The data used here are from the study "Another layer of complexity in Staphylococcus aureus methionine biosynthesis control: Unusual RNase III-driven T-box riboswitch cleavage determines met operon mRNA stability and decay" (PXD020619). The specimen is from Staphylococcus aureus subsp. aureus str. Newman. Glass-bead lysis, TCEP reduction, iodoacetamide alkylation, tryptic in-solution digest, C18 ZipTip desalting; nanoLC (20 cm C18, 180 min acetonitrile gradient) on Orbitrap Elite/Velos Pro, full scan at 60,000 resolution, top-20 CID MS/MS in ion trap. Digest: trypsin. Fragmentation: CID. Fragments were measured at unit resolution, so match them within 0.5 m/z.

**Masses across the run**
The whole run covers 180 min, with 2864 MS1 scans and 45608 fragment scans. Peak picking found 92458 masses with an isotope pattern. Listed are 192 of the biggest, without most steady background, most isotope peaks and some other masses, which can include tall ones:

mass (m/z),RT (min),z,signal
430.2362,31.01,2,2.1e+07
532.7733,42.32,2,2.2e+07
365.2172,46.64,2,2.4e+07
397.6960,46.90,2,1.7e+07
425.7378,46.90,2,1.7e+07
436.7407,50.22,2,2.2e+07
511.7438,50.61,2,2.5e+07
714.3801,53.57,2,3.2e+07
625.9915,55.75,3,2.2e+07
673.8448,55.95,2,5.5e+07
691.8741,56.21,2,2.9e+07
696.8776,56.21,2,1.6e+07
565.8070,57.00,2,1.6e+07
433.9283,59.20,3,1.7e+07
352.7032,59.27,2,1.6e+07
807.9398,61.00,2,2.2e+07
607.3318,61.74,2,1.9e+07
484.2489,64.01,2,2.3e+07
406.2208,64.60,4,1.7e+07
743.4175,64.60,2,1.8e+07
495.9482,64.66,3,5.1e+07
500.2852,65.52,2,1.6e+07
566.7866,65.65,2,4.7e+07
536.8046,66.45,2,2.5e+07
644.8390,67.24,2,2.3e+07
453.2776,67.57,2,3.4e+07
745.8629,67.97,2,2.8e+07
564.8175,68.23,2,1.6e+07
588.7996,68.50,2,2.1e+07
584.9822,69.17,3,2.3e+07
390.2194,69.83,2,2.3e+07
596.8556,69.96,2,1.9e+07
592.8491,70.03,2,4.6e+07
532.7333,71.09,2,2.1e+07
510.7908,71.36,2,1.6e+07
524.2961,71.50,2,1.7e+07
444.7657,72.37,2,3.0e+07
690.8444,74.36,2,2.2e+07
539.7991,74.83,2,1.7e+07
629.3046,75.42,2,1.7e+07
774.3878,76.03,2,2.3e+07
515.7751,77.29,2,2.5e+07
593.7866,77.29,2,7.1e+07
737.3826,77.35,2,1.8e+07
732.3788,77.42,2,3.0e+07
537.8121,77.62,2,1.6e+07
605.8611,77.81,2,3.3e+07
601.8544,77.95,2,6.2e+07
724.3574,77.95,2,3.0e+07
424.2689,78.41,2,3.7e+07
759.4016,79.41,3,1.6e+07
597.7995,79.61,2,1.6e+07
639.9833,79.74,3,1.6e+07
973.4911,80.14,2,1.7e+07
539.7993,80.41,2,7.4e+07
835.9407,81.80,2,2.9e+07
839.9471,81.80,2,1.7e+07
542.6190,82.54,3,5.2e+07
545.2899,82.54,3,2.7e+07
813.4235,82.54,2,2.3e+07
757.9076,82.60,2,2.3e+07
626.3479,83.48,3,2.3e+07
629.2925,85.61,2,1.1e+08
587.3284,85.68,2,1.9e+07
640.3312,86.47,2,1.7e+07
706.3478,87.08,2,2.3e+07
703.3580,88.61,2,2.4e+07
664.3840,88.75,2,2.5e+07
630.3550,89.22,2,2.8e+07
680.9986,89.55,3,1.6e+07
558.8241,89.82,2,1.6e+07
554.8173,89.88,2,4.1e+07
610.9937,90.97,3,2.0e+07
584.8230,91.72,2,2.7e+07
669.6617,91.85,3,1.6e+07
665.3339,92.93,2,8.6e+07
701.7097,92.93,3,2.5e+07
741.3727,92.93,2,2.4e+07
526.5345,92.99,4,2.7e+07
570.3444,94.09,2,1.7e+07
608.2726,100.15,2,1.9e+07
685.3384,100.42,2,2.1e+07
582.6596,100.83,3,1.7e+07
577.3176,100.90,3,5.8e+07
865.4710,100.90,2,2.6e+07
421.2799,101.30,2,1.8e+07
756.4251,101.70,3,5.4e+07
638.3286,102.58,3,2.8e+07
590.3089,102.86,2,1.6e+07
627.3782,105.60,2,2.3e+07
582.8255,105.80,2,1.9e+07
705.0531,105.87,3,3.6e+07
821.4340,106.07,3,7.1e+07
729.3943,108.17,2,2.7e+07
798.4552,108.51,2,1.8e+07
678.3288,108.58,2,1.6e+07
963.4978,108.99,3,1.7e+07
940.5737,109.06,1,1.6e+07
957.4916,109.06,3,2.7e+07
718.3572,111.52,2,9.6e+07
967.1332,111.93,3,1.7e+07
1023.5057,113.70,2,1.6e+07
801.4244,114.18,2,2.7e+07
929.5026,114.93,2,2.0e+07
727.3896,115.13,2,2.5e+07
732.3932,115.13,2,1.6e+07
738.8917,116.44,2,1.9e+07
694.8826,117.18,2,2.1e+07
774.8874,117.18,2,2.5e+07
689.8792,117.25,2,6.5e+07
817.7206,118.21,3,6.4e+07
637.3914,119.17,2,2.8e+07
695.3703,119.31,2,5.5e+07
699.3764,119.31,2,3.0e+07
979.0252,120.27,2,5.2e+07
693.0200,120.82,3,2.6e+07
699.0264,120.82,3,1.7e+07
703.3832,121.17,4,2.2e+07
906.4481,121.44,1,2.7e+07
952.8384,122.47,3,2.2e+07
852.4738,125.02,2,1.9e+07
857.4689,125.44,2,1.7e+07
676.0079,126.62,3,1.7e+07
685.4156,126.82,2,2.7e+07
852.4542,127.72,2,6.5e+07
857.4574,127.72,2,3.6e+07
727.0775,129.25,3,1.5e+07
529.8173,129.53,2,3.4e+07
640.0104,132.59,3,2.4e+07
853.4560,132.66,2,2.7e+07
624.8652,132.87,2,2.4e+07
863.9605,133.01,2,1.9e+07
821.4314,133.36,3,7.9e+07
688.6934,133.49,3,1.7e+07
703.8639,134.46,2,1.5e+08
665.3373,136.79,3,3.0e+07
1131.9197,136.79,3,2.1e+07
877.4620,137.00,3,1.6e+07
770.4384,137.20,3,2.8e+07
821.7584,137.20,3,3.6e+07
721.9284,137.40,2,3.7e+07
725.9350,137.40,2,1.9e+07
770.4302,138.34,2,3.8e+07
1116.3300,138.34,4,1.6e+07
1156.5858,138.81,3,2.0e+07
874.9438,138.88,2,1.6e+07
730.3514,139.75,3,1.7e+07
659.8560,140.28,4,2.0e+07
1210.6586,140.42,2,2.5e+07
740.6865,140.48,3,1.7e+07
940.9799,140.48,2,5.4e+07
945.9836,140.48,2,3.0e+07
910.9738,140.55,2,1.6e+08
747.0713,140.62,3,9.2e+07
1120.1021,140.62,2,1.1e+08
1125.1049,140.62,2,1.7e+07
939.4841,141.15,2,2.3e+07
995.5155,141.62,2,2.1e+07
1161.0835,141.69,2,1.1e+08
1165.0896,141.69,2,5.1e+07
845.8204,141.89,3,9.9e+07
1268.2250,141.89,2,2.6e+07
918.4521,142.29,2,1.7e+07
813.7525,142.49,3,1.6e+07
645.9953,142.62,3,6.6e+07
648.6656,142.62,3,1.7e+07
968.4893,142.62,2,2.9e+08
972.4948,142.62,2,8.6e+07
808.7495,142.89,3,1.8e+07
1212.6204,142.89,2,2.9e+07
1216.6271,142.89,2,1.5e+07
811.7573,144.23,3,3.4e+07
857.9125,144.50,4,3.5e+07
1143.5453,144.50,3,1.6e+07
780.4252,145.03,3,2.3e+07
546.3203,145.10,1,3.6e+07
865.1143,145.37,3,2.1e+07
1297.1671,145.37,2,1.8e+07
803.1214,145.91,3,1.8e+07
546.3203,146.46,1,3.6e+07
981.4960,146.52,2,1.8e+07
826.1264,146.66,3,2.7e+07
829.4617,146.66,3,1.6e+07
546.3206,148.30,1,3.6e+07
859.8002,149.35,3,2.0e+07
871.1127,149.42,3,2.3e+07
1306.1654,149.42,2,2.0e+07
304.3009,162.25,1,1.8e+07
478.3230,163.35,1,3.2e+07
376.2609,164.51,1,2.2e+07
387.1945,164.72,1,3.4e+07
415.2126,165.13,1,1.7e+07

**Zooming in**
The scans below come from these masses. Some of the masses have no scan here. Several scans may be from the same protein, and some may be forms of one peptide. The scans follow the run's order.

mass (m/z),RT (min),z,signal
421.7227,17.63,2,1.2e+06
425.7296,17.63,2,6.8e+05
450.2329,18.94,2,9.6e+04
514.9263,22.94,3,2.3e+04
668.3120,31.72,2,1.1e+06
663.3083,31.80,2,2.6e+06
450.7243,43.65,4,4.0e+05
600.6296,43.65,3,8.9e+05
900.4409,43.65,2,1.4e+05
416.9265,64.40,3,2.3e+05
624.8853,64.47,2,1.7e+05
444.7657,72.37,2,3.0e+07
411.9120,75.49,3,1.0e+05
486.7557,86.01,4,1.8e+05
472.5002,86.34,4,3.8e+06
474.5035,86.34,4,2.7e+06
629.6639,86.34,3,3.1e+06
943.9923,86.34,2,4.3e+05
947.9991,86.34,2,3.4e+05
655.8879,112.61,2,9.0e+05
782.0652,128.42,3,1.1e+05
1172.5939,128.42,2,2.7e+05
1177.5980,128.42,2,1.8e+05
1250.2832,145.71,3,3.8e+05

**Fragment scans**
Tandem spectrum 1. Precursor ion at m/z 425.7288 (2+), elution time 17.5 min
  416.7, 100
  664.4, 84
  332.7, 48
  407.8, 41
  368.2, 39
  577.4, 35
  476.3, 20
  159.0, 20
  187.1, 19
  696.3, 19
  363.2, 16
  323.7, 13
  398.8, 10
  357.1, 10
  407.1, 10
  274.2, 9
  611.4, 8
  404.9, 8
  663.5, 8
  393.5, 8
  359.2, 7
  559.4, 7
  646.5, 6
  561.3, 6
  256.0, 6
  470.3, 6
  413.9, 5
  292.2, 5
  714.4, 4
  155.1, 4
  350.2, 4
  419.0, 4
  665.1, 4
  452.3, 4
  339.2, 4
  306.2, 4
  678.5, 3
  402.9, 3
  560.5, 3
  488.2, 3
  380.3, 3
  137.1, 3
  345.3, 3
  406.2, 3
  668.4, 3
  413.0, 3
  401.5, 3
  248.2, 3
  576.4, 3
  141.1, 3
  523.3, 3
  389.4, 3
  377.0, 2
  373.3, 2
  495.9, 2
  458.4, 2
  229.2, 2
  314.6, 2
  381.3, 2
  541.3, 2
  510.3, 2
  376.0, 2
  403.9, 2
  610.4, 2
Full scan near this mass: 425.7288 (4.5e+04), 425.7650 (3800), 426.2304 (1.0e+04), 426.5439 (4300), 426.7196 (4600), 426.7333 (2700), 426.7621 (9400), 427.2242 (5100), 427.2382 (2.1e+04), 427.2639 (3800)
Match: DASTLAHK[+8.0142] (confidence 0.99)
Source protein: Alkyl hydroperoxide reductase C (ahpC, P0A0B5)
Peak labels:
  416.7, 100 (precursor-18^2)
  664.4, 84 (y6)
  332.7, 48 (y6^2)
  407.8, 41 (?)
  368.2, 39 (y7^2)
  577.4, 35 (y5)
  476.3, 20 (y4)
  159.0, 20 (a2)
  187.1, 19 (b2)
  696.3, 19 (b7)
  363.2, 16 (y3)
  323.7, 13 (?)
  398.8, 10 (?)
  357.1, 10 (b4-18)
  407.1, 10 (?)
  274.2, 9 (b3)
  611.4, 8 (?)
  404.9, 8 (?)
  663.5, 8 (?)
  393.5, 8 (?)
  359.2, 7 (?)
  559.4, 7 (?)
  646.5, 6 (y6-18)
  561.3, 6 (?)
  256.0, 6 (b3-18)
  470.3, 6 (b5-18)
  413.9, 5 (?)
  292.2, 5 (y2)
  714.4, 4 (?)
  155.1, 4 (y1)
  350.2, 4 (?)
  419.0, 4 (?)
  665.1, 4 (?)
  452.3, 4 (?)
  339.2, 4 (?)
  306.2, 4 (?)
  678.5, 3 (?)
  402.9, 3 (?)
  560.5, 3 (?)
  488.2, 3 (?)
  380.3, 3 (?)
  137.1, 3 (?)
  345.3, 3 (y3-18)
  406.2, 3 (?)
  668.4, 3 (a7)
  413.0, 3 (?)
  401.5, 3 (?)
  248.2, 3 (?)
  576.4, 3 (?)
  141.1, 3 (?)
  523.3, 3 (?)
  389.4, 3 (?)
  377.0, 2 (?)
  373.3, 2 (?)
  495.9, 2 (?)
  458.4, 2 (y4-18)
  229.2, 2 (?)
  314.6, 2 (?)
  381.3, 2 (?)
  541.3, 2 (b6-18)
  510.3, 2 (?)
  376.0, 2 (?)
  403.9, 2 (?)
  610.4, 2 (?)

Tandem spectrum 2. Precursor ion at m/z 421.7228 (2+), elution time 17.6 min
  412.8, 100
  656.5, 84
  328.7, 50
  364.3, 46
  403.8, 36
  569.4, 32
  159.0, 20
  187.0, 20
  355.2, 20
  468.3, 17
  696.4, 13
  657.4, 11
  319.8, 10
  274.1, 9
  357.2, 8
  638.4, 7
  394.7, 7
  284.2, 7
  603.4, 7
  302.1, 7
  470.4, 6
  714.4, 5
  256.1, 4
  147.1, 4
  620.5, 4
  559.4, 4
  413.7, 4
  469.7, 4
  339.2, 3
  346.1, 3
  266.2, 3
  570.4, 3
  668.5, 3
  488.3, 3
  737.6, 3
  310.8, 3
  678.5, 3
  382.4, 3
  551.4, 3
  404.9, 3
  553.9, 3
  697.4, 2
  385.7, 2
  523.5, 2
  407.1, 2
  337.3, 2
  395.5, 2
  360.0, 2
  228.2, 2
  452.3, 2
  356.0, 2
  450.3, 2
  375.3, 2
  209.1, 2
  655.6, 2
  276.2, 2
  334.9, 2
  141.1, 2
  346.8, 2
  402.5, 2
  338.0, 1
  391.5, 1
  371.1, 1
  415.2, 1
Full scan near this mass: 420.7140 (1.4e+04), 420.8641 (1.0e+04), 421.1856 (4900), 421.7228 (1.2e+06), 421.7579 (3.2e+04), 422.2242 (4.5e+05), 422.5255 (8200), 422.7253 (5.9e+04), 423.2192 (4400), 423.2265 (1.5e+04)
Against scan 1, the neutral mass is about 8.01 Da lighter. Recurring here: that scan's b2, b3 and b7. Shifted by that mass: that scan's y1 to 147.1, y2 to 284.2, y3 to 355.2, y4 to 468.3, y5 to 569.4.
Match: DASTLAHK (confidence 0.99)
Source protein: Alkyl hydroperoxide reductase C (ahpC, P0A0B5)
Peak labels:
  412.8, 100 (precursor-18^2)
  656.5, 84 (y6)
  328.7, 50 (y6^2)
  364.3, 46 (y7^2)
  403.8, 36 (?)
  569.4, 32 (y5)
  159.0, 20 (a2)
  187.0, 20 (b2)
  355.2, 20 (y3)
  468.3, 17 (y4)
  696.4, 13 (b7)
  657.4, 11 (y6 isotope)
  319.8, 10 (y6-18^2)
  274.1, 9 (b3)
  357.2, 8 (b4-18)
  638.4, 7 (y6-18)
  394.7, 7 (?)
  284.2, 7 (y2)
  603.4, 7 (?)
  302.1, 7 (?)
  470.4, 6 (?)
  714.4, 5 (?)
  256.1, 4 (b3-18)
  147.1, 4 (y1)
  620.5, 4 (?)
  559.4, 4 (b6)
  413.7, 4 (?)
  469.7, 4 (?)
  339.2, 3 (?)
  346.1, 3 (?)
  266.2, 3 (y2-18)
  570.4, 3 (y5 isotope)
  668.5, 3 (?)
  488.3, 3 (b5)
  737.6, 3 (?)
  310.8, 3 (?)
  678.5, 3 (?)
  382.4, 3 (?)
  551.4, 3 (y5-18)
  404.9, 3 (?)
  553.9, 3 (?)
  697.4, 2 (b7 isotope)
  385.7, 2 (?)
  523.5, 2 (?)
  407.1, 2 (?)
  337.3, 2 (y3-18)
  395.5, 2 (?)
  360.0, 2 (?)
  228.2, 2 (?)
  452.3, 2 (?)
  356.0, 2 (?)
  450.3, 2 (?)
  375.3, 2 (?)
  209.1, 2 (?)
  655.6, 2 (?)
  276.2, 2 (?)
  334.9, 2 (?)
  141.1, 2 (?)
  346.8, 2 (?)
  402.5, 2 (?)
  338.0, 1 (?)
  391.5, 1 (?)
  371.1, 1 (?)
  415.2, 1 (?)

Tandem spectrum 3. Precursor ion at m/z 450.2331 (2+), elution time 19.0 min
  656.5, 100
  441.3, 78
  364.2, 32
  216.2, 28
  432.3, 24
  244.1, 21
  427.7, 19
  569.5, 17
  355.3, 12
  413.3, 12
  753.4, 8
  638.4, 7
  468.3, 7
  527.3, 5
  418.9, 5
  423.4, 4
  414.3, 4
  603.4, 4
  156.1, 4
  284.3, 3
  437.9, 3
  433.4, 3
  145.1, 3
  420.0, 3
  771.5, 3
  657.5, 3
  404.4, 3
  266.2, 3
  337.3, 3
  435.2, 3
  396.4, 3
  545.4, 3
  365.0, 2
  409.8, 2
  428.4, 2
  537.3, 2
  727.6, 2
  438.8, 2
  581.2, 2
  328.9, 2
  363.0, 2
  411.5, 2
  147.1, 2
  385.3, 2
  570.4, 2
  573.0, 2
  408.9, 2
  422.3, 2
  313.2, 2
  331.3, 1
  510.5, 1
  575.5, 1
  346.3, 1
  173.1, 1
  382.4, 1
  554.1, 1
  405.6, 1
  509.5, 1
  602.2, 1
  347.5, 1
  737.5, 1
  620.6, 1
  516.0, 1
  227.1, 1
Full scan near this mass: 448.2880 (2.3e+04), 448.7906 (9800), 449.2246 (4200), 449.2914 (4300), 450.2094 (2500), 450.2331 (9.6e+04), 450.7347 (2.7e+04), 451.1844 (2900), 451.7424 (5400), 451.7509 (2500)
Relative to scan 2, the neutral mass is about 57.02 Da heavier. The peaks in common include scan 2's y2, y3, y4, y5, y6 and y7^2. Moved by the same mass: that scan's b2 to 244.1, b5 to 545.4, b7 to 753.4.
Match: [+57.0215]-DASTLAHK (confidence 0.85)
Source protein: Alkyl hydroperoxide reductase C (ahpC, P0A0B5)
Peak labels:
  656.5, 100 (y6)
  441.3, 78 (precursor-18^2)
  364.2, 32 (y7^2)
  216.2, 28 (a2)
  432.3, 24 (b4)
  244.1, 21 (b2)
  427.7, 19 (?)
  569.5, 17 (y5)
  355.3, 12 (y3)
  413.3, 12 (?)
  753.4, 8 (b7)
  638.4, 7 (y6-18)
  468.3, 7 (y4)
  527.3, 5 (b5-18)
  418.9, 5 (?)
  423.4, 4 (?)
  414.3, 4 (?)
  603.4, 4 (?)
  156.1, 4 (?)
  284.3, 3 (y2)
  437.9, 3 (?)
  433.4, 3 (b4 isotope)
  145.1, 3 (a1)
  420.0, 3 (?)
  771.5, 3 (?)
  657.5, 3 (y6 isotope)
  404.4, 3 (?)
  266.2, 3 (y2-18)
  337.3, 3 (y3-18)
  435.2, 3 (?)
  396.4, 3 (?)
  545.4, 3 (b5)
  365.0, 2 (?)
  409.8, 2 (?)
  428.4, 2 (?)
  537.3, 2 (?)
  727.6, 2 (y7)
  438.8, 2 (?)
  581.2, 2 (?)
  328.9, 2 (?)
  363.0, 2 (?)
  411.5, 2 (?)
  147.1, 2 (?)
  385.3, 2 (?)
  570.4, 2 (y5 isotope)
  573.0, 2 (?)
  408.9, 2 (?)
  422.3, 2 (?)
  313.2, 2 (?)
  331.3, 1 (?)
  510.5, 1 (?)
  575.5, 1 (?)
  346.3, 1 (?)
  173.1, 1 (?)
  382.4, 1 (?)
  554.1, 1 (?)
  405.6, 1 (?)
  509.5, 1 (?)
  602.2, 1 (?)
  347.5, 1 (?)
  737.5, 1 (?)
  620.6, 1 (?)
  516.0, 1 (?)
  227.1, 1 (?)

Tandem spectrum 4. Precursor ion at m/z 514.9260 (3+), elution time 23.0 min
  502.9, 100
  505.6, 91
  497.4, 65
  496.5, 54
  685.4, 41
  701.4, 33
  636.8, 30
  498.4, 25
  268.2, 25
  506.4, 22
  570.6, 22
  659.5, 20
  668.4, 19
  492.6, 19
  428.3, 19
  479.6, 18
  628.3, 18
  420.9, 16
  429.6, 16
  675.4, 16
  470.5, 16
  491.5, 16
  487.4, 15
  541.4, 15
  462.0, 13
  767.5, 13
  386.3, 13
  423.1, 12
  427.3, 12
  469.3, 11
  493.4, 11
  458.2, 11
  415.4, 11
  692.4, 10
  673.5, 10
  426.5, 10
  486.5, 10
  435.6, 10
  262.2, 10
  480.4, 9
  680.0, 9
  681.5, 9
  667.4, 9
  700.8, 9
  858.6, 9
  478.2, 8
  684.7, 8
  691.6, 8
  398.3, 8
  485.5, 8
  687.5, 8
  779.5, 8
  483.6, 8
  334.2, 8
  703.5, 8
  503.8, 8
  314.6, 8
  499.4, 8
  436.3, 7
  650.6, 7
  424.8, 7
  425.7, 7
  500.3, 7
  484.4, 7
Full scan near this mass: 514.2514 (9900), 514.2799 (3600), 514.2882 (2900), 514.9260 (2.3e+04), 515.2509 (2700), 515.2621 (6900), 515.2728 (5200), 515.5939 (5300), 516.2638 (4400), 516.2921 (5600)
Match: AK[+8.0142]SQSYGQGSDQIR[+10.0083] (confidence 0.99)
Source protein: Type VII secretion system extracellular protein A (esxA, P0C046)
Peak labels:
  502.9, 100 (?)
  505.6, 91 (?)
  497.4, 65 (?)
  496.5, 54 (?)
  685.4, 41 (y6)
  701.4, 33 (?)
  636.8, 30 (?)
  498.4, 25 (?)
  268.2, 25 (?)
  506.4, 22 (?)
  570.6, 22 (?)
  659.5, 20 (?)
  668.4, 19 (y12^2 or y6-17)
  492.6, 19 (?)
  428.3, 19 (?)
  479.6, 18 (?)
  628.3, 18 (y5)
  420.9, 16 (?)
  429.6, 16 (?)
  675.4, 16 (?)
  470.5, 16 (?)
  491.5, 16 (?)
  487.4, 15 (?)
  541.4, 15 (y4)
  462.0, 13 (?)
  767.5, 13 (?)
  386.3, 13 (?)
  423.1, 12 (?)
  427.3, 12 (?)
  469.3, 11 (?)
  493.4, 11 (?)
  458.2, 11 (?)
  415.4, 11 (?)
  692.4, 10 (?)
  673.5, 10 (b6)
  426.5, 10 (y3)
  486.5, 10 (?)
  435.6, 10 (?)
  262.2, 10 (?)
  480.4, 9 (?)
  680.0, 9 (b13^2)
  681.5, 9 (?)
  667.4, 9 (y6-18)
  700.8, 9 (?)
  858.6, 9 (b8)
  478.2, 8 (?)
  684.7, 8 (?)
  691.6, 8 (?)
  398.3, 8 (?)
  485.5, 8 (?)
  687.5, 8 (?)
  779.5, 8 (?)
  483.6, 8 (?)
  334.2, 8 (?)
  703.5, 8 (?)
  503.8, 8 (?)
  314.6, 8 (?)
  499.4, 8 (?)
  436.3, 7 (?)
  650.6, 7 (?)
  424.8, 7 (?)
  425.7, 7 (?)
  500.3, 7 (?)
  484.4, 7 (?)

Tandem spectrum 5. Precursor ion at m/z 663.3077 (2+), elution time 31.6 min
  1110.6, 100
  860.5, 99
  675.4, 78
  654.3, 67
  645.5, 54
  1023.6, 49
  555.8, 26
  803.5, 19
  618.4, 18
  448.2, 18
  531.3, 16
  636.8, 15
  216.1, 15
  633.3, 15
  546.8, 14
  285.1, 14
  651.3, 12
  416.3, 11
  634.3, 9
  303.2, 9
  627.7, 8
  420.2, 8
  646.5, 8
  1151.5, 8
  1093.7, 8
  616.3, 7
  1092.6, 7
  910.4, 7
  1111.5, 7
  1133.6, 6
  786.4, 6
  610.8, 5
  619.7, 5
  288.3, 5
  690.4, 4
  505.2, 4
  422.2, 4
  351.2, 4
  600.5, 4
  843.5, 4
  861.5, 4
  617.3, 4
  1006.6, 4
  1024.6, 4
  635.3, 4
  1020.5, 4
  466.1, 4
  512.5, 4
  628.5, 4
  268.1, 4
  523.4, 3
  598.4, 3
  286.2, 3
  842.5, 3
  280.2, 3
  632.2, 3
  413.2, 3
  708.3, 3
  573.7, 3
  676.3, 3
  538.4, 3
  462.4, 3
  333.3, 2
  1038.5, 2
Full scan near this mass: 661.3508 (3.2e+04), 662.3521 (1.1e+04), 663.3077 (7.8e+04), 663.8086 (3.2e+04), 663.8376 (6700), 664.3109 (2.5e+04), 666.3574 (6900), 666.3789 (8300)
Match: SQSYGQGSDQIR (confidence 0.99)
Source protein: Type VII secretion system extracellular protein A (esxA, P0C046)
Peak labels:
  1110.6, 100 (y10)
  860.5, 99 (y8)
  675.4, 78 (y6)
  654.3, 67 (precursor-18^2)
  645.5, 54 (?)
  1023.6, 49 (y9)
  555.8, 26 (y10^2)
  803.5, 19 (y7)
  618.4, 18 (y5)
  448.2, 18 (b4-18)
  531.3, 16 (y4)
  636.8, 15 (?)
  216.1, 15 (b2)
  633.3, 15 (b6-18)
  546.8, 14 (y10-18^2)
  285.1, 14 (b3-18)
  651.3, 12 (b6)
  416.3, 11 (y3)
  634.3, 9 (?)
  303.2, 9 (b3)
  627.7, 8 (?)
  420.2, 8 (?)
  646.5, 8 (?)
  1151.5, 8 (b11)
  1093.7, 8 (?)
  616.3, 7 (?)
  1092.6, 7 (y10-18)
  910.4, 7 (b9)
  1111.5, 7 (y10 isotope)
  1133.6, 6 (b11-18)
  786.4, 6 (y7-17)
  610.8, 5 (?)
  619.7, 5 (?)
  288.3, 5 (y2)
  690.4, 4 (b7-18)
  505.2, 4 (b5-18)
  422.2, 4 (?)
  351.2, 4 (?)
  600.5, 4 (y5-18)
  843.5, 4 (y8-17)
  861.5, 4 (y8 isotope)
  617.3, 4 (?)
  1006.6, 4 (y9-17)
  1024.6, 4 (y9 isotope)
  635.3, 4 (?)
  1020.5, 4 (b10-18)
  466.1, 4 (b4)
  512.5, 4 (?)
  628.5, 4 (?)
  268.1, 4 (?)
  523.4, 3 (b5)
  598.4, 3 (?)
  286.2, 3 (?)
  842.5, 3 (y8-18)
  280.2, 3 (?)
  632.2, 3 (?)
  413.2, 3 (?)
  708.3, 3 (b7)
  573.7, 3 (?)
  676.3, 3 (y6 isotope)
  538.4, 3 (?)
  462.4, 3 (?)
  333.3, 2 (?)
  1038.5, 2 (b10)

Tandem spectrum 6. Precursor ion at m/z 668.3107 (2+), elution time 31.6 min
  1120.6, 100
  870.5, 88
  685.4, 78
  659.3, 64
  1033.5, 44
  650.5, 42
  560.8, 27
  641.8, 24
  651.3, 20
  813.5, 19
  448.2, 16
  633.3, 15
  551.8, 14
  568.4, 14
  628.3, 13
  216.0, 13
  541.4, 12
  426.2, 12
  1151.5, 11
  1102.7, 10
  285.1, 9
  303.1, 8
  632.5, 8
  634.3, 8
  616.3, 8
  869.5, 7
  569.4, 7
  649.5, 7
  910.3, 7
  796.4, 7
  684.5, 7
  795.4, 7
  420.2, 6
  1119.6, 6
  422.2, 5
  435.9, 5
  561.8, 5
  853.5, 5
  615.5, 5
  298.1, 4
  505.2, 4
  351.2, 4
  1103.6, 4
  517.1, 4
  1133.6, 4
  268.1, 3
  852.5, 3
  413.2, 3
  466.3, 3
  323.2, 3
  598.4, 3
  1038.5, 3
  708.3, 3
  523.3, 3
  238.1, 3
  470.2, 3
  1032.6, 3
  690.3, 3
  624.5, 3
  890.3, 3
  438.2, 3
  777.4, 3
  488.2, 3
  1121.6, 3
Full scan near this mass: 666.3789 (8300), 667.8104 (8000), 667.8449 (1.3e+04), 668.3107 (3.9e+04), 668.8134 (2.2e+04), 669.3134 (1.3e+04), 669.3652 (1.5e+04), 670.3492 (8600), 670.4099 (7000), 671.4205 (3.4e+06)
Compared with scan 5, the neutral mass is about 10.01 Da heavier. Recurring here: scan 5's b2, b3, b4, b7, b9, b10 and b11. Moved by the same mass: that scan's y2 to 298.1, y3 to 426.2, y4 to 541.4, y5 to 628.3, y6 to 685.4.
Match: SQSYGQGSDQIR[+10.0083] (confidence 0.99)
Source protein: Type VII secretion system extracellular protein A (esxA, P0C046)
Peak labels:
  1120.6, 100 (y10)
  870.5, 88 (y8)
  685.4, 78 (y6)
  659.3, 64 (precursor-18^2)
  1033.5, 44 (y9)
  650.5, 42 (?)
  560.8, 27 (y10^2)
  641.8, 24 (?)
  651.3, 20 (?)
  813.5, 19 (y7)
  448.2, 16 (b4-18)
  633.3, 15 (b6-18)
  551.8, 14 (y10-18^2)
  568.4, 14 (?)
  628.3, 13 (y5)
  216.0, 13 (b2)
  541.4, 12 (y4)
  426.2, 12 (y3)
  1151.5, 11 (b11)
  1102.7, 10 (?)
  285.1, 9 (b3-18)
  303.1, 8 (b3)
  632.5, 8 (?)
  634.3, 8 (?)
  616.3, 8 (?)
  869.5, 7 (?)
  569.4, 7 (?)
  649.5, 7 (?)
  910.3, 7 (b9)
  796.4, 7 (y7-17)
  684.5, 7 (?)
  795.4, 7 (?)
  420.2, 6 (?)
  1119.6, 6 (?)
  422.2, 5 (?)
  435.9, 5 (y8^2)
  561.8, 5 (?)
  853.5, 5 (y8-17)
  615.5, 5 (?)
  298.1, 4 (y2)
  505.2, 4 (b5-18)
  351.2, 4 (?)
  1103.6, 4 (?)
  517.1, 4 (?)
  1133.6, 4 (b11-18)
  268.1, 3 (?)
  852.5, 3 (y8-18)
  413.2, 3 (?)
  466.3, 3 (b4)
  323.2, 3 (?)
  598.4, 3 (?)
  1038.5, 3 (b10)
  708.3, 3 (b7)
  523.3, 3 (?)
  238.1, 3 (?)
  470.2, 3 (?)
  1032.6, 3 (?)
  690.3, 3 (b7-18)
  624.5, 3 (?)
  890.3, 3 (?)
  438.2, 3 (a4)
  777.4, 3 (b8-18)
  488.2, 3 (?)
  1121.6, 3 (y10 isotope)

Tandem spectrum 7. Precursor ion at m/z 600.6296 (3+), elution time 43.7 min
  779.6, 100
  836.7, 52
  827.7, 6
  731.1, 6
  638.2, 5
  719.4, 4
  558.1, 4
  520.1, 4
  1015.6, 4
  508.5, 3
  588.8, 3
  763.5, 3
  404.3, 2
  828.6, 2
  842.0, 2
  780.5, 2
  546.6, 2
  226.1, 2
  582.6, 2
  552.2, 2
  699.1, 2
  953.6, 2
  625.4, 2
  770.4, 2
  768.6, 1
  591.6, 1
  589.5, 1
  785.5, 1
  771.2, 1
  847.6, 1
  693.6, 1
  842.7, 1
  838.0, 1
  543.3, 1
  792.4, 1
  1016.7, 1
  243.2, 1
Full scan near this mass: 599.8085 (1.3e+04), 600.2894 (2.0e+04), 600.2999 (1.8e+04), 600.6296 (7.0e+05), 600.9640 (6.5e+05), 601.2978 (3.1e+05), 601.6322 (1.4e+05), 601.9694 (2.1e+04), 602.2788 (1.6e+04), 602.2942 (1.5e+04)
Match: KNPGEVC[+57.0215]PAKWEEGAK (confidence 0.99)
Source protein: Alkyl hydroperoxide reductase C (ahpC, P0A0B5)
Peak labels:
  779.6, 100 (y14^2)
  836.7, 52 (y15^2)
  827.7, 6 (?)
  731.1, 6 (y13^2)
  638.2, 5 (?)
  719.4, 4 (y6)
  558.1, 4 (y15^3)
  520.1, 4 (y14^3)
  1015.6, 4 (y9)
  508.5, 3 (y9^2)
  588.8, 3 (?)
  763.5, 3 (b13^2)
  404.3, 2 (y4)
  828.6, 2 (?)
  842.0, 2 (?)
  780.5, 2 (?)
  546.6, 2 (?)
  226.1, 2 (?)
  582.6, 2 (?)
  552.2, 2 (?)
  699.1, 2 (?)
  953.6, 2 (b9)
  625.4, 2 (b6)
  770.4, 2 (?)
  768.6, 1 (?)
  591.6, 1 (?)
  589.5, 1 (?)
  785.5, 1 (b7)
  771.2, 1 (?)
  847.6, 1 (?)
  693.6, 1 (?)
  842.7, 1 (?)
  838.0, 1 (?)
  543.3, 1 (?)
  792.4, 1 (?)
  1016.7, 1 (y9 isotope)
  243.2, 1 (?)

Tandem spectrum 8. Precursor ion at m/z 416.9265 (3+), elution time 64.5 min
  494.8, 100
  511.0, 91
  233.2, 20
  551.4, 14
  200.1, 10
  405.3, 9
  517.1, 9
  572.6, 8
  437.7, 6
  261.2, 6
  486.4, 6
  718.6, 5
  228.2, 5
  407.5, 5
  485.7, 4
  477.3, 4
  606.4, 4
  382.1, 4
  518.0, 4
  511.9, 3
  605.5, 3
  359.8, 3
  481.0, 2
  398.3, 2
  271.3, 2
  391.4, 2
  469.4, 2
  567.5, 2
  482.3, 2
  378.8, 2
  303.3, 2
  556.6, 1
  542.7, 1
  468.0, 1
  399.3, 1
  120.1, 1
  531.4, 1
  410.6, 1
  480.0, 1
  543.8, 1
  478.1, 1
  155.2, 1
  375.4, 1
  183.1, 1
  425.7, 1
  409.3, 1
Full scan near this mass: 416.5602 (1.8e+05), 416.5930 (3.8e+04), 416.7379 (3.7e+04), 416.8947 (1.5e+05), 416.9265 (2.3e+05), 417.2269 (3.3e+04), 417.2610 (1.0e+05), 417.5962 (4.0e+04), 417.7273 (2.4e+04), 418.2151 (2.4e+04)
Match: FINGVLSNIK[+8.0142]K[+8.0142] (confidence 0.99)
Source protein: Transcription antitermination protein NusB (nusB, A6QH69)
Peak labels:
  494.8, 100 (y9^2)
  511.0, 91 (?)
  233.2, 20 (a2)
  551.4, 14 (y10^2)
  200.1, 10 (?)
  405.3, 9 (?)
  517.1, 9 (?)
  572.6, 8 (?)
  437.7, 6 (y8^2)
  261.2, 6 (b2)
  486.4, 6 (?)
  718.6, 5 (y6)
  228.2, 5 (?)
  407.5, 5 (?)
  485.7, 4 (?)
  477.3, 4 (?)
  606.4, 4 (?)
  382.1, 4 (?)
  518.0, 4 (?)
  511.9, 3 (?)
  605.5, 3 (y5)
  359.8, 3 (y6^2)
  481.0, 2 (?)
  398.3, 2 (?)
  271.3, 2 (?)
  391.4, 2 (?)
  469.4, 2 (?)
  567.5, 2 (?)
  482.3, 2 (?)
  378.8, 2 (?)
  303.3, 2 (?)
  556.6, 1 (?)
  542.7, 1 (?)
  468.0, 1 (?)
  399.3, 1 (?)
  120.1, 1 (?)
  531.4, 1 (?)
  410.6, 1 (?)
  480.0, 1 (?)
  543.8, 1 (?)
  478.1, 1 (?)
  155.2, 1 (?)
  375.4, 1 (?)
  183.1, 1 (?)
  425.7, 1 (?)
  409.3, 1 (?)

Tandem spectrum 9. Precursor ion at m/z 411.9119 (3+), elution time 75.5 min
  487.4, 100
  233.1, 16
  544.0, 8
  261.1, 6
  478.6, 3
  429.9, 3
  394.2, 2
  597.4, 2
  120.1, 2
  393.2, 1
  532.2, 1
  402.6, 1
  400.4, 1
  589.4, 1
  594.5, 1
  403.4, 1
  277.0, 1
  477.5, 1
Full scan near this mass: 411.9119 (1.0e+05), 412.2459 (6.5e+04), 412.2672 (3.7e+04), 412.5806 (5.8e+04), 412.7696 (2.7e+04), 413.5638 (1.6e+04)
Compared with scan 8, this peptide measures about 15.04 Da lighter. The peaks in common include scan 8's b2. Moved by the same mass, divided by the ion's charge: that scan's y8^2 to 429.9, y9^2 to 487.4, y10^2 to 544.0.
Match: FIN[+0.9840]GVLSNIKK (confidence 0.95)
Source protein: Transcription antitermination protein NusB (nusB, A6QH69)
Peak labels:
  487.4, 100 (y9^2)
  233.1, 16 (a2)
  544.0, 8 (y10^2)
  261.1, 6 (b2)
  478.6, 3 (?)
  429.9, 3 (y8^2)
  394.2, 2 (?)
  597.4, 2 (?)
  120.1, 2 (?)
  393.2, 1 (?)
  532.2, 1 (b5)
  402.6, 1 (?)
  400.4, 1 (?)
  589.4, 1 (?)
  594.5, 1 (?)
  403.4, 1 (?)
  277.0, 1 (?)
  477.5, 1 (?)

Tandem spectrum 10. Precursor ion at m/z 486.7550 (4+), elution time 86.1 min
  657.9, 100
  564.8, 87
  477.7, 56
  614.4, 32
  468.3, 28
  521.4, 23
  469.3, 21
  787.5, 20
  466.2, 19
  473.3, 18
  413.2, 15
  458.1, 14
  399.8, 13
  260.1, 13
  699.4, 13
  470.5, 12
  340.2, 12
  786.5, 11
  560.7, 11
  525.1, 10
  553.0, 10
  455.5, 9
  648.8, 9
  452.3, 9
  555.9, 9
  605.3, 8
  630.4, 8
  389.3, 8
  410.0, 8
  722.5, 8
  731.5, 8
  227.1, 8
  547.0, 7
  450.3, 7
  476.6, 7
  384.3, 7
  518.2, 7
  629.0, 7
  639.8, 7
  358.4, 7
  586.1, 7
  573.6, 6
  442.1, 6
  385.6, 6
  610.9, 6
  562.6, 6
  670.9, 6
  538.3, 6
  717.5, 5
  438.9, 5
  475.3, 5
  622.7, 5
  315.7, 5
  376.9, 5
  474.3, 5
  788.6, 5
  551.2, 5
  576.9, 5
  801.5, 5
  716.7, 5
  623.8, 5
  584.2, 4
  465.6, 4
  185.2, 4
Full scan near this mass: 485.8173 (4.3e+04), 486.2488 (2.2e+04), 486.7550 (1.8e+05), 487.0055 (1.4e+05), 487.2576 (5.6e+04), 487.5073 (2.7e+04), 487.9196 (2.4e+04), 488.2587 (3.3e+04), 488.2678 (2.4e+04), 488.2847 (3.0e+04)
Match: LGVNVFSVSTDTH[+57.0215]FVHK (confidence 0.35) / LGVNVFSVSTDTHFVH[+57.0215]K (confidence 0.35)
Source protein: Alkyl hydroperoxide reductase C (ahpC, P0A0B5), if the peptide is right
Peak labels (first sequence):
  657.9, 100 (y11^2)
  564.8, 87 (y9^2)
  477.7, 56 (?)
  614.4, 32 (y10^2)
  468.3, 28 (?)
  521.4, 23 (y8^2)
  469.3, 21 (?)
  787.5, 20 (?)
  466.2, 19 (b5-17)
  473.3, 18 (?)
  413.2, 15 (?)
  458.1, 14 (?)
  399.8, 13 (b8-18^2)
  260.1, 13 (?)
  699.4, 13 (?)
  470.5, 12 (?)
  340.2, 12 (?)
  786.5, 11 (?)
  560.7, 11 (b11^2)
  525.1, 10 (?)
  553.0, 10 (?)
  455.5, 9 (?)
  648.8, 9 (?)
  452.3, 9 (b9^2)
  555.9, 9 (y9-18^2)
  605.3, 8 (?)
  630.4, 8 (b6)
  389.3, 8 (?)
  410.0, 8 (?)
  722.5, 8 (y12-18^2)
  731.5, 8 (y12^2)
  227.1, 8 (?)
  547.0, 7 (?)
  450.3, 7 (?)
  476.6, 7 (?)
  384.3, 7 (b4)
  518.2, 7 (?)
  629.0, 7 (?)
  639.8, 7 (?)
  358.4, 7 (?)
  586.1, 7 (?)
  573.6, 6 (?)
  442.1, 6 (?)
  385.6, 6 (?)
  610.9, 6 (?)
  562.6, 6 (?)
  670.9, 6 (?)
  538.3, 6 (?)
  717.5, 5 (b7)
  438.9, 5 (?)
  475.3, 5 (?)
  622.7, 5 (?)
  315.7, 5 (?)
  376.9, 5 (?)
  474.3, 5 (?)
  788.6, 5 (?)
  551.2, 5 (?)
  576.9, 5 (?)
  801.5, 5 (?)
  716.7, 5 (?)
  623.8, 5 (?)
  584.2, 4 (?)
  465.6, 4 (?)
  185.2, 4 (?)

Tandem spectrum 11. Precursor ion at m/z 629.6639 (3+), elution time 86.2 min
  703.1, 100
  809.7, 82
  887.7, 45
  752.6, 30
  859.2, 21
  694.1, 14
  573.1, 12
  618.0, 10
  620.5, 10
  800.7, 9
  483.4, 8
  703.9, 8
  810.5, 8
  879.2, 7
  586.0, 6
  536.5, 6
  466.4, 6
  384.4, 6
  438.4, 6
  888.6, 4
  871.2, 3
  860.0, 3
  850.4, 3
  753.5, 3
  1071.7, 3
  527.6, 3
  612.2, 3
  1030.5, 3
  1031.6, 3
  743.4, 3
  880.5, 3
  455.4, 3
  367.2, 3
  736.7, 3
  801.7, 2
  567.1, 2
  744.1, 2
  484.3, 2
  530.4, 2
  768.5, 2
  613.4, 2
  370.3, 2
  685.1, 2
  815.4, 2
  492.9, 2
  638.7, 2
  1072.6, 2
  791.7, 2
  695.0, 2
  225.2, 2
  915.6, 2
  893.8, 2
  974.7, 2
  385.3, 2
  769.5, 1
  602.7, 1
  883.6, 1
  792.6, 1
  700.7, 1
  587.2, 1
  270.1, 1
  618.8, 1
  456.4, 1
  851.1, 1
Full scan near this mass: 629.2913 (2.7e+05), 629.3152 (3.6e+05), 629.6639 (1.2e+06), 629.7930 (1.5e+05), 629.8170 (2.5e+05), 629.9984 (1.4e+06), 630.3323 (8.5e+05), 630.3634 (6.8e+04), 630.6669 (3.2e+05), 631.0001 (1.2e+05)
Match: LGVNVFSVSTDTHFVHK (confidence 0.99)
Source protein: Alkyl hydroperoxide reductase C (ahpC, P0A0B5)
Peak labels:
  703.1, 100 (y12^2)
  809.7, 82 (y14^2)
  887.7, 45 (y16^2)
  752.6, 30 (y13^2)
  859.2, 21 (y15^2)
  694.1, 14 (y12-18^2)
  573.1, 12 (y15^3)
  618.0, 10 (?)
  620.5, 10 (y11-18^2)
  800.7, 9 (y14-18^2)
  483.4, 8 (b5)
  703.9, 8 (?)
  810.5, 8 (?)
  879.2, 7 (?)
  586.0, 6 (y10^2)
  536.5, 6 (y9^2)
  466.4, 6 (b5-17)
  384.4, 6 (b4)
  438.4, 6 (?)
  888.6, 4 (?)
  871.2, 3 (b16^2)
  860.0, 3 (?)
  850.4, 3 (?)
  753.5, 3 (?)
  1071.7, 3 (y9)
  527.6, 3 (?)
  612.2, 3 (?)
  1030.5, 3 (?)
  1031.6, 3 (?)
  743.4, 3 (?)
  880.5, 3 (?)
  455.4, 3 (a5)
  367.2, 3 (b4-17)
  736.7, 3 (?)
  801.7, 2 (?)
  567.1, 2 (?)
  744.1, 2 (?)
  484.3, 2 (b5 isotope)
  530.4, 2 (y4)
  768.5, 2 (?)
  613.4, 2 (?)
  370.3, 2 (?)
  685.1, 2 (?)
  815.4, 2 (?)
  492.9, 2 (?)
  638.7, 2 (?)
  1072.6, 2 (y9 isotope)
  791.7, 2 (?)
  695.0, 2 (?)
  225.2, 2 (?)
  915.6, 2 (?)
  893.8, 2 (?)
  974.7, 2 (?)
  385.3, 2 (b4 isotope)
  769.5, 1 (?)
  602.7, 1 (?)
  883.6, 1 (?)
  792.6, 1 (?)
  700.7, 1 (?)
  587.2, 1 (?)
  270.1, 1 (?)
  618.8, 1 (?)
  456.4, 1 (?)
  851.1, 1 (?)

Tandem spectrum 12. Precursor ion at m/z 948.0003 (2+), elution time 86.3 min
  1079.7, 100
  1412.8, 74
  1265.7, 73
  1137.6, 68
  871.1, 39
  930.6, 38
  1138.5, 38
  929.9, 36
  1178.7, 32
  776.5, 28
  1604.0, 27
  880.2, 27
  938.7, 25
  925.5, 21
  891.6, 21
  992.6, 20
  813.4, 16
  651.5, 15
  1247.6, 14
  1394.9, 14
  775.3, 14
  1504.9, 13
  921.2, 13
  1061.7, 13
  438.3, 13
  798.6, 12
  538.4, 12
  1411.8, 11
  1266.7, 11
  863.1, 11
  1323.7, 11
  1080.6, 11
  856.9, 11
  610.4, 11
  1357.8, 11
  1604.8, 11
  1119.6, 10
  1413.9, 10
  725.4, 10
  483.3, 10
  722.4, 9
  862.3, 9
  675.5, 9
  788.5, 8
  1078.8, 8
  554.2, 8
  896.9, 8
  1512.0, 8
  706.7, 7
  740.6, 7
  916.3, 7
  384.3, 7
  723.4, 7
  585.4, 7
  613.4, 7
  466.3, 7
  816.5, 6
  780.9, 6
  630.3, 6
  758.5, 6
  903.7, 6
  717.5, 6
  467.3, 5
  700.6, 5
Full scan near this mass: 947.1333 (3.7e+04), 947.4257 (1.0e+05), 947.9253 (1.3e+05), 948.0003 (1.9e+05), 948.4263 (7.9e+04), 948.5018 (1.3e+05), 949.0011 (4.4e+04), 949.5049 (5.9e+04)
Relative to scan 11, the neutral mass is about 8.02 Da heavier. Recurring here: that scan's b4, b5 and b16^2. Shifted by that mass, divided by the ion's charge: that scan's y4 to 538.4, y9 to 1079.7, y14^2 to 813.4, y15^2 to 863.1.
Match: LGVNVFSVSTDTHFVHK[+8.0142] (confidence 0.99)
Source protein: Alkyl hydroperoxide reductase C (ahpC, P0A0B5)
Peak labels:
  1079.7, 100 (y9)
  1412.8, 74 (y12)
  1265.7, 73 (y11)
  1137.6, 68 (?)
  871.1, 39 (b16^2)
  930.6, 38 (?)
  1138.5, 38 (?)
  929.9, 36 (?)
  1178.7, 32 (y10)
  776.5, 28 (y6)
  1604.0, 27 (b15)
  880.2, 27 (?)
  938.7, 25 (?)
  925.5, 21 (?)
  891.6, 21 (y7)
  992.6, 20 (y8)
  813.4, 16 (y14^2)
  651.5, 15 (?)
  1247.6, 14 (?)
  1394.9, 14 (?)
  775.3, 14 (?)
  1504.9, 13 (b14)
  921.2, 13 (?)
  1061.7, 13 (y9-18)
  438.3, 13 (?)
  798.6, 12 (b8-18)
  538.4, 12 (y4)
  1411.8, 11 (?)
  1266.7, 11 (y11 isotope)
  863.1, 11 (y15^2)
  1323.7, 11 (?)
  1080.6, 11 (y9 isotope)
  856.9, 11 (?)
  610.4, 11 (?)
  1357.8, 11 (b13)
  1604.8, 11 (b15 isotope)
  1119.6, 10 (b11)
  1413.9, 10 (y12 isotope)
  725.4, 10 (?)
  483.3, 10 (b5)
  722.4, 9 (?)
  862.3, 9 (?)
  675.5, 9 (y5)
  788.5, 8 (?)
  1078.8, 8 (?)
  554.2, 8 (?)
  896.9, 8 (?)
  1512.0, 8 (y13)
  706.7, 7 (?)
  740.6, 7 (?)
  916.3, 7 (?)
  384.3, 7 (b4)
  723.4, 7 (?)
  585.4, 7 (?)
  613.4, 7 (b6-17)
  466.3, 7 (b5-17)
  816.5, 6 (b8)
  780.9, 6 (?)
  630.3, 6 (b6)
  758.5, 6 (y6-18)
  903.7, 6 (b9)
  717.5, 6 (b7)
  467.3, 5 (?)
  700.6, 5 (b7-17)

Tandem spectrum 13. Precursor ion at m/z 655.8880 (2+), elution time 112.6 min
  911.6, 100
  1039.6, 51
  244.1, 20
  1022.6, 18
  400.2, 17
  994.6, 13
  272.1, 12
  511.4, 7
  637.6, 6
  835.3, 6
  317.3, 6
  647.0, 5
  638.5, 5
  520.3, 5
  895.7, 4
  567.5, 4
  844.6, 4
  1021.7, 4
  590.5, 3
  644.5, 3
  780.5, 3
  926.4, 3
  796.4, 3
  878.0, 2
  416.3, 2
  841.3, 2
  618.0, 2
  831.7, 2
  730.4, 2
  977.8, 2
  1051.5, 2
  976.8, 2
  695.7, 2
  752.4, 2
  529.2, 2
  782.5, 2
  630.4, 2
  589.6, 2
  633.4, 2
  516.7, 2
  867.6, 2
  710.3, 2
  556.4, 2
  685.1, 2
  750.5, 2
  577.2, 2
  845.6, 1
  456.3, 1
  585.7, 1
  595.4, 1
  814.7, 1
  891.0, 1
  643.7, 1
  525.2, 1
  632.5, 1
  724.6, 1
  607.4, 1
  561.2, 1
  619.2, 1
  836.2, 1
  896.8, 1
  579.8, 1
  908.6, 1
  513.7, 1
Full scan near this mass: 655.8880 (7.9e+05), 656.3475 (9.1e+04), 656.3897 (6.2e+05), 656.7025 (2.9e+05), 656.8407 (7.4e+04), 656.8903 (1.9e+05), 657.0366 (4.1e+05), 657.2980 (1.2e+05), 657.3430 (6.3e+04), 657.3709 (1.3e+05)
Match: [+57.0215]-TLQPGLDLVGKI (confidence 0.80)
Source protein: Alkyl hydroperoxide reductase C (ahpC, P0A0B5), if the peptide is right
Peak labels:
  911.6, 100 (y9)
  1039.6, 51 (y10)
  244.1, 20 (a2)
  1022.6, 18 (y10-17)
  400.2, 17 (b3)
  994.6, 13 (b9)
  272.1, 12 (b2)
  511.4, 7 (?)
  637.6, 6 (?)
  835.3, 6 (?)
  317.3, 6 (y3)
  647.0, 5 (precursor-18^2)
  638.5, 5 (?)
  520.3, 5 (y10^2)
  895.7, 4 (?)
  567.5, 4 (?)
  844.6, 4 (?)
  1021.7, 4 (y10-18)
  590.5, 3 (?)
  644.5, 3 (y6)
  780.5, 3 (?)
  926.4, 3 (?)
  796.4, 3 (?)
  878.0, 2 (?)
  416.3, 2 (y4)
  841.3, 2 (?)
  618.0, 2 (?)
  831.7, 2 (?)
  730.4, 2 (?)
  977.8, 2 (?)
  1051.5, 2 (b10)
  976.8, 2 (?)
  695.7, 2 (?)
  752.4, 2 (?)
  529.2, 2 (?)
  782.5, 2 (?)
  630.4, 2 (?)
  589.6, 2 (?)
  633.4, 2 (?)
  516.7, 2 (?)
  867.6, 2 (?)
  710.3, 2 (?)
  556.4, 2 (?)
  685.1, 2 (?)
  750.5, 2 (?)
  577.2, 2 (?)
  845.6, 1 (?)
  456.3, 1 (?)
  585.7, 1 (?)
  595.4, 1 (?)
  814.7, 1 (?)
  891.0, 1 (?)
  643.7, 1 (?)
  525.2, 1 (?)
  632.5, 1 (?)
  724.6, 1 (?)
  607.4, 1 (?)
  561.2, 1 (?)
  619.2, 1 (?)
  836.2, 1 (?)
  896.8, 1 (?)
  579.8, 1 (?)
  908.6, 1 (?)
  513.7, 1 (?)

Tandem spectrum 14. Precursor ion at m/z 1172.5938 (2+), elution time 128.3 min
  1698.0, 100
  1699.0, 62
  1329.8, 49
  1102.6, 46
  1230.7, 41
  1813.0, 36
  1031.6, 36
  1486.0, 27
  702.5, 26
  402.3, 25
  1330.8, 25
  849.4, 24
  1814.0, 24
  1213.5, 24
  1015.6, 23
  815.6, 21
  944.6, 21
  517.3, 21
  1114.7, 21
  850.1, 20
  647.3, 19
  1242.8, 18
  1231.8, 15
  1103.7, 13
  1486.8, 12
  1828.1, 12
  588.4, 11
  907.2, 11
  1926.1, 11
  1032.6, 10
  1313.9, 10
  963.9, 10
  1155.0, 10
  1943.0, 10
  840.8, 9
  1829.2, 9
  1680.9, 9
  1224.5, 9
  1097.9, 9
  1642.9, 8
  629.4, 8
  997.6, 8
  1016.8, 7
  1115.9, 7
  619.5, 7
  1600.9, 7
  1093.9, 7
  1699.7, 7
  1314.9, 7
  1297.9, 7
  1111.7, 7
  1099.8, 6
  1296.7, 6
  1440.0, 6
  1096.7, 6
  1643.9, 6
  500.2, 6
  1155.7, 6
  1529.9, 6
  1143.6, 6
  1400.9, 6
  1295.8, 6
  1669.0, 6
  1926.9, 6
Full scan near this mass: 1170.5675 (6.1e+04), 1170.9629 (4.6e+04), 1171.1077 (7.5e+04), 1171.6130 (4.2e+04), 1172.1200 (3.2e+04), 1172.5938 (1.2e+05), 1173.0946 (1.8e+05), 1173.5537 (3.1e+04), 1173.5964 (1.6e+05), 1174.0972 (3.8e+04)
Match: GTFIIDPDGVVQASEINADGIGR (confidence 0.99)
Source protein: Alkyl hydroperoxide reductase C (ahpC, P0A0B5)
Peak labels:
  1698.0, 100 (y17)
  1699.0, 62 (y17 isotope)
  1329.8, 49 (y13)
  1102.6, 46 (y11)
  1230.7, 41 (y12)
  1813.0, 36 (y18)
  1031.6, 36 (y10)
  1486.0, 27 (y15)
  702.5, 26 (y7)
  402.3, 25 (y4)
  1330.8, 25 (y13 isotope)
  849.4, 24 (y17^2)
  1814.0, 24 (y18 isotope)
  1213.5, 24 (?)
  1015.6, 23 (b10)
  815.6, 21 (y8)
  944.6, 21 (y9)
  517.3, 21 (y5)
  1114.7, 21 (b11)
  850.1, 20 (?)
  647.3, 19 (b6)
  1242.8, 18 (b12)
  1231.8, 15 (y12 isotope)
  1103.7, 13 (y11 isotope)
  1486.8, 12 (?)
  1828.1, 12 (b18)
  588.4, 11 (y6)
  907.2, 11 (y18^2)
  1926.1, 11 (y19)
  1032.6, 10 (y10 isotope)
  1313.9, 10 (b13)
  963.9, 10 (y19^2)
  1155.0, 10 (?)
  1943.0, 10 (b19)
  840.8, 9 (?)
  1829.2, 9 (b18 isotope)
  1680.9, 9 (y17-17)
  1224.5, 9 (?)
  1097.9, 9 (?)
  1642.9, 8 (b16)
  629.4, 8 (b6-18)
  997.6, 8 (b10-18)
  1016.8, 7 (b10 isotope)
  1115.9, 7 (b11 isotope)
  619.5, 7 (a6)
  1600.9, 7 (y16)
  1093.9, 7 (y21^2)
  1699.7, 7 (?)
  1314.9, 7 (b13 isotope)
  1297.9, 7 (?)
  1111.7, 7 (?)
  1099.8, 6 (?)
  1296.7, 6 (b13-17)
  1440.0, 6 (?)
  1096.7, 6 (b11-18)
  1643.9, 6 (b16 isotope)
  500.2, 6 (y5-17)
  1155.7, 6 (?)
  1529.9, 6 (b15)
  1143.6, 6 (?)
  1400.9, 6 (b14)
  1295.8, 6 (b13-18)
  1669.0, 6 (?)
  1926.9, 6 (y19 isotope)

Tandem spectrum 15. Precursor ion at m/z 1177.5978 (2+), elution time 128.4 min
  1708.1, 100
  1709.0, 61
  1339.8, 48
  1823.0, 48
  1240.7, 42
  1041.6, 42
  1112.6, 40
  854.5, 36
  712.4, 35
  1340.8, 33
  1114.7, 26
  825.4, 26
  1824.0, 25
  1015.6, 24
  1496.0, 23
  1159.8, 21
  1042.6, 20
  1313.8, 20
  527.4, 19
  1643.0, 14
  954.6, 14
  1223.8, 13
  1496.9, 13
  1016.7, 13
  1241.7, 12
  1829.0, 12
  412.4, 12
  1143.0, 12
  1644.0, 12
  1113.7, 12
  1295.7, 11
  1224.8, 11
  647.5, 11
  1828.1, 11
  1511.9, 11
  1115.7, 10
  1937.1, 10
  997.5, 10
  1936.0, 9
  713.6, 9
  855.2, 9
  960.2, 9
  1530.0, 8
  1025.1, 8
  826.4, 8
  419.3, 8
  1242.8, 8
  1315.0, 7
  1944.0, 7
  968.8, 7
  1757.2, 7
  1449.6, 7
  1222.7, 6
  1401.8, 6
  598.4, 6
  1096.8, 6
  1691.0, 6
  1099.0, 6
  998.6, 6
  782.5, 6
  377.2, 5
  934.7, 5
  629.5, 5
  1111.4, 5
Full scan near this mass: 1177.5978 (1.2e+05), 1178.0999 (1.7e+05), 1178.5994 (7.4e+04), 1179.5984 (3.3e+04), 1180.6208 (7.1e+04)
Relative to scan 14, this peptide measures about 10.01 Da heavier. Recurring here: scan 14's b6, b10, b11, b13, b15, b16 and b18. Shifted by that mass: scan 14's y4 to 412.4, y5 to 527.4, y6 to 598.4, y7 to 712.4, y8 to 825.4.
Match: GTFIIDPDGVVQASEINADGIGR[+10.0083] (confidence 0.99)
Source protein: Alkyl hydroperoxide reductase C (ahpC, P0A0B5)
Peak labels:
  1708.1, 100 (y17)
  1709.0, 61 (y17 isotope)
  1339.8, 48 (y13)
  1823.0, 48 (y18)
  1240.7, 42 (y12)
  1041.6, 42 (y10)
  1112.6, 40 (y11)
  854.5, 36 (y17^2)
  712.4, 35 (y7)
  1340.8, 33 (y13 isotope)
  1114.7, 26 (b11)
  825.4, 26 (y8)
  1824.0, 25 (y18 isotope)
  1015.6, 24 (b10)
  1496.0, 23 (y15)
  1159.8, 21 (?)
  1042.6, 20 (y10 isotope)
  1313.8, 20 (b13)
  527.4, 19 (y5)
  1643.0, 14 (b16)
  954.6, 14 (y9)
  1223.8, 13 (?)
  1496.9, 13 (y15 isotope)
  1016.7, 13 (b10 isotope)
  1241.7, 12 (y12 isotope)
  1829.0, 12 (b18 isotope)
  412.4, 12 (y4)
  1143.0, 12 (?)
  1644.0, 12 (b16 isotope)
  1113.7, 12 (y11 isotope)
  1295.7, 11 (b13-18)
  1224.8, 11 (?)
  647.5, 11 (b6)
  1828.1, 11 (b18)
  1511.9, 11 (b15-18)
  1115.7, 10 (b11 isotope)
  1937.1, 10 (y19 isotope)
  997.5, 10 (b10-18)
  1936.0, 9 (y19)
  713.6, 9 (y7 isotope)
  855.2, 9 (?)
  960.2, 9 (?)
  1530.0, 8 (b15)
  1025.1, 8 (y20^2)
  826.4, 8 (y8 isotope)
  419.3, 8 (b4)
  1242.8, 8 (?)
  1315.0, 7 (b13 isotope)
  1944.0, 7 (?)
  968.8, 7 (y19^2)
  1757.2, 7 (b17)
  1449.6, 7 (?)
  1222.7, 6 (y12-18)
  1401.8, 6 (?)
  598.4, 6 (y6)
  1096.8, 6 (b11-18)
  1691.0, 6 (y17-17)
  1099.0, 6 (y21^2)
  998.6, 6 (b10-18 isotope)
  782.5, 6 (?)
  377.2, 5 (?)
  934.7, 5 (?)
  629.5, 5 (b6-18)
  1111.4, 5 (?)

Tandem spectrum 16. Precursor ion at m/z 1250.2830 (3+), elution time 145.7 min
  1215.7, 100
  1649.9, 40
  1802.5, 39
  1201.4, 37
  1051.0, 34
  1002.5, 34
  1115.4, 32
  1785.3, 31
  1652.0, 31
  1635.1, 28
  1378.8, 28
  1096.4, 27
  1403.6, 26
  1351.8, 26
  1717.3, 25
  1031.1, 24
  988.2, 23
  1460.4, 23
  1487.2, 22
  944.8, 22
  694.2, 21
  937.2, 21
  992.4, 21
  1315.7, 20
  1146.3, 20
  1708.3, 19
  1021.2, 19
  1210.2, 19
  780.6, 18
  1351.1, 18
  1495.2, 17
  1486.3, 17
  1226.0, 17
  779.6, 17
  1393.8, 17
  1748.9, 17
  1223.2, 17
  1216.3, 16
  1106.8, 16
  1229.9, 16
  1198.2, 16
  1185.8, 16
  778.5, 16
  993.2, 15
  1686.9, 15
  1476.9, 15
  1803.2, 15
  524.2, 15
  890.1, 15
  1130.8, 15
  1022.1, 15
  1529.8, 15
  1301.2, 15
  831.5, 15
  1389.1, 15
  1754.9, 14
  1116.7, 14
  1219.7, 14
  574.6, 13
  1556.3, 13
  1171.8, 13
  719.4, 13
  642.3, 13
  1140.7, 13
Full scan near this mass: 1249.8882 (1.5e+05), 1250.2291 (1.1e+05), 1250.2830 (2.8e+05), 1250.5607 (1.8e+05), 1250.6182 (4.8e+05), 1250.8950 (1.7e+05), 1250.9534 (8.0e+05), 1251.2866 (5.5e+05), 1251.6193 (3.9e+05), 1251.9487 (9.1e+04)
Match: unassigned

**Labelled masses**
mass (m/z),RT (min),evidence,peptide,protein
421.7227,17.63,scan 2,DASTLAHK,ahpC
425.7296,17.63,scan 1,DASTLAHK[+8.0142],ahpC
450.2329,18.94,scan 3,[+57.0215]-DASTLAHK,ahpC
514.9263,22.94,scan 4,AK[+8.0142]SQSYGQGSDQIR[+10.0083],esxA
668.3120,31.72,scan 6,SQSYGQGSDQIR[+10.0083],esxA
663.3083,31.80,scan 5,SQSYGQGSDQIR,esxA
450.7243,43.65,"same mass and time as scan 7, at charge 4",KNPGEVC[+57.0215]PAKWEEGAK,ahpC
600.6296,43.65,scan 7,KNPGEVC[+57.0215]PAKWEEGAK,ahpC
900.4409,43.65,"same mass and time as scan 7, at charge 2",KNPGEVC[+57.0215]PAKWEEGAK,ahpC
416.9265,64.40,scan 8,FINGVLSNIK[+8.0142]K[+8.0142],nusB
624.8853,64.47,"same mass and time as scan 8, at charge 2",FINGVLSNIK[+8.0142]K[+8.0142],nusB
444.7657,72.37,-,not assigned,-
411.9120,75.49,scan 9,FIN[+0.9840]GVLSNIKK,nusB
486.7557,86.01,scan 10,LGVNVFSVSTDTH[+57.0215]FVHK (only a guess),"ahpC, if the peptide is right"
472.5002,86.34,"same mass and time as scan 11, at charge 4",LGVNVFSVSTDTHFVHK,ahpC
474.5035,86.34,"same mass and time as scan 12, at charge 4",LGVNVFSVSTDTHFVHK[+8.0142],ahpC
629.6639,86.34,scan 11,LGVNVFSVSTDTHFVHK,ahpC
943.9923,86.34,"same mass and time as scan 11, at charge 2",LGVNVFSVSTDTHFVHK,ahpC
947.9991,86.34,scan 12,LGVNVFSVSTDTHFVHK[+8.0142],ahpC
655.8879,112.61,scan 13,[+57.0215]-TLQPGLDLVGKI (uncertain),"ahpC, if the peptide is right"
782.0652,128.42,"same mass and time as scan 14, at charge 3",GTFIIDPDGVVQASEINADGIGR,ahpC
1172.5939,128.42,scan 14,GTFIIDPDGVVQASEINADGIGR,ahpC
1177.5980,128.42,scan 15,GTFIIDPDGVVQASEINADGIGR[+10.0083],ahpC
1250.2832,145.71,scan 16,not assigned,-

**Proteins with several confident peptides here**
- Scans 1, 2, 3, 7, 11, 12, 14 and 15: 4 peptides of Alkyl hydroperoxide reductase C (ahpC, P0A0B5). These scans cover residues 66-82, 123-153 and 162-177 of its 189 residues. Scans 10 and 13 may belong here too.
- Scans 4, 5 and 6: 2 peptides of Type VII secretion system extracellular protein A (esxA, P0C046). These scans cover residues 13-26 of its 97 residues.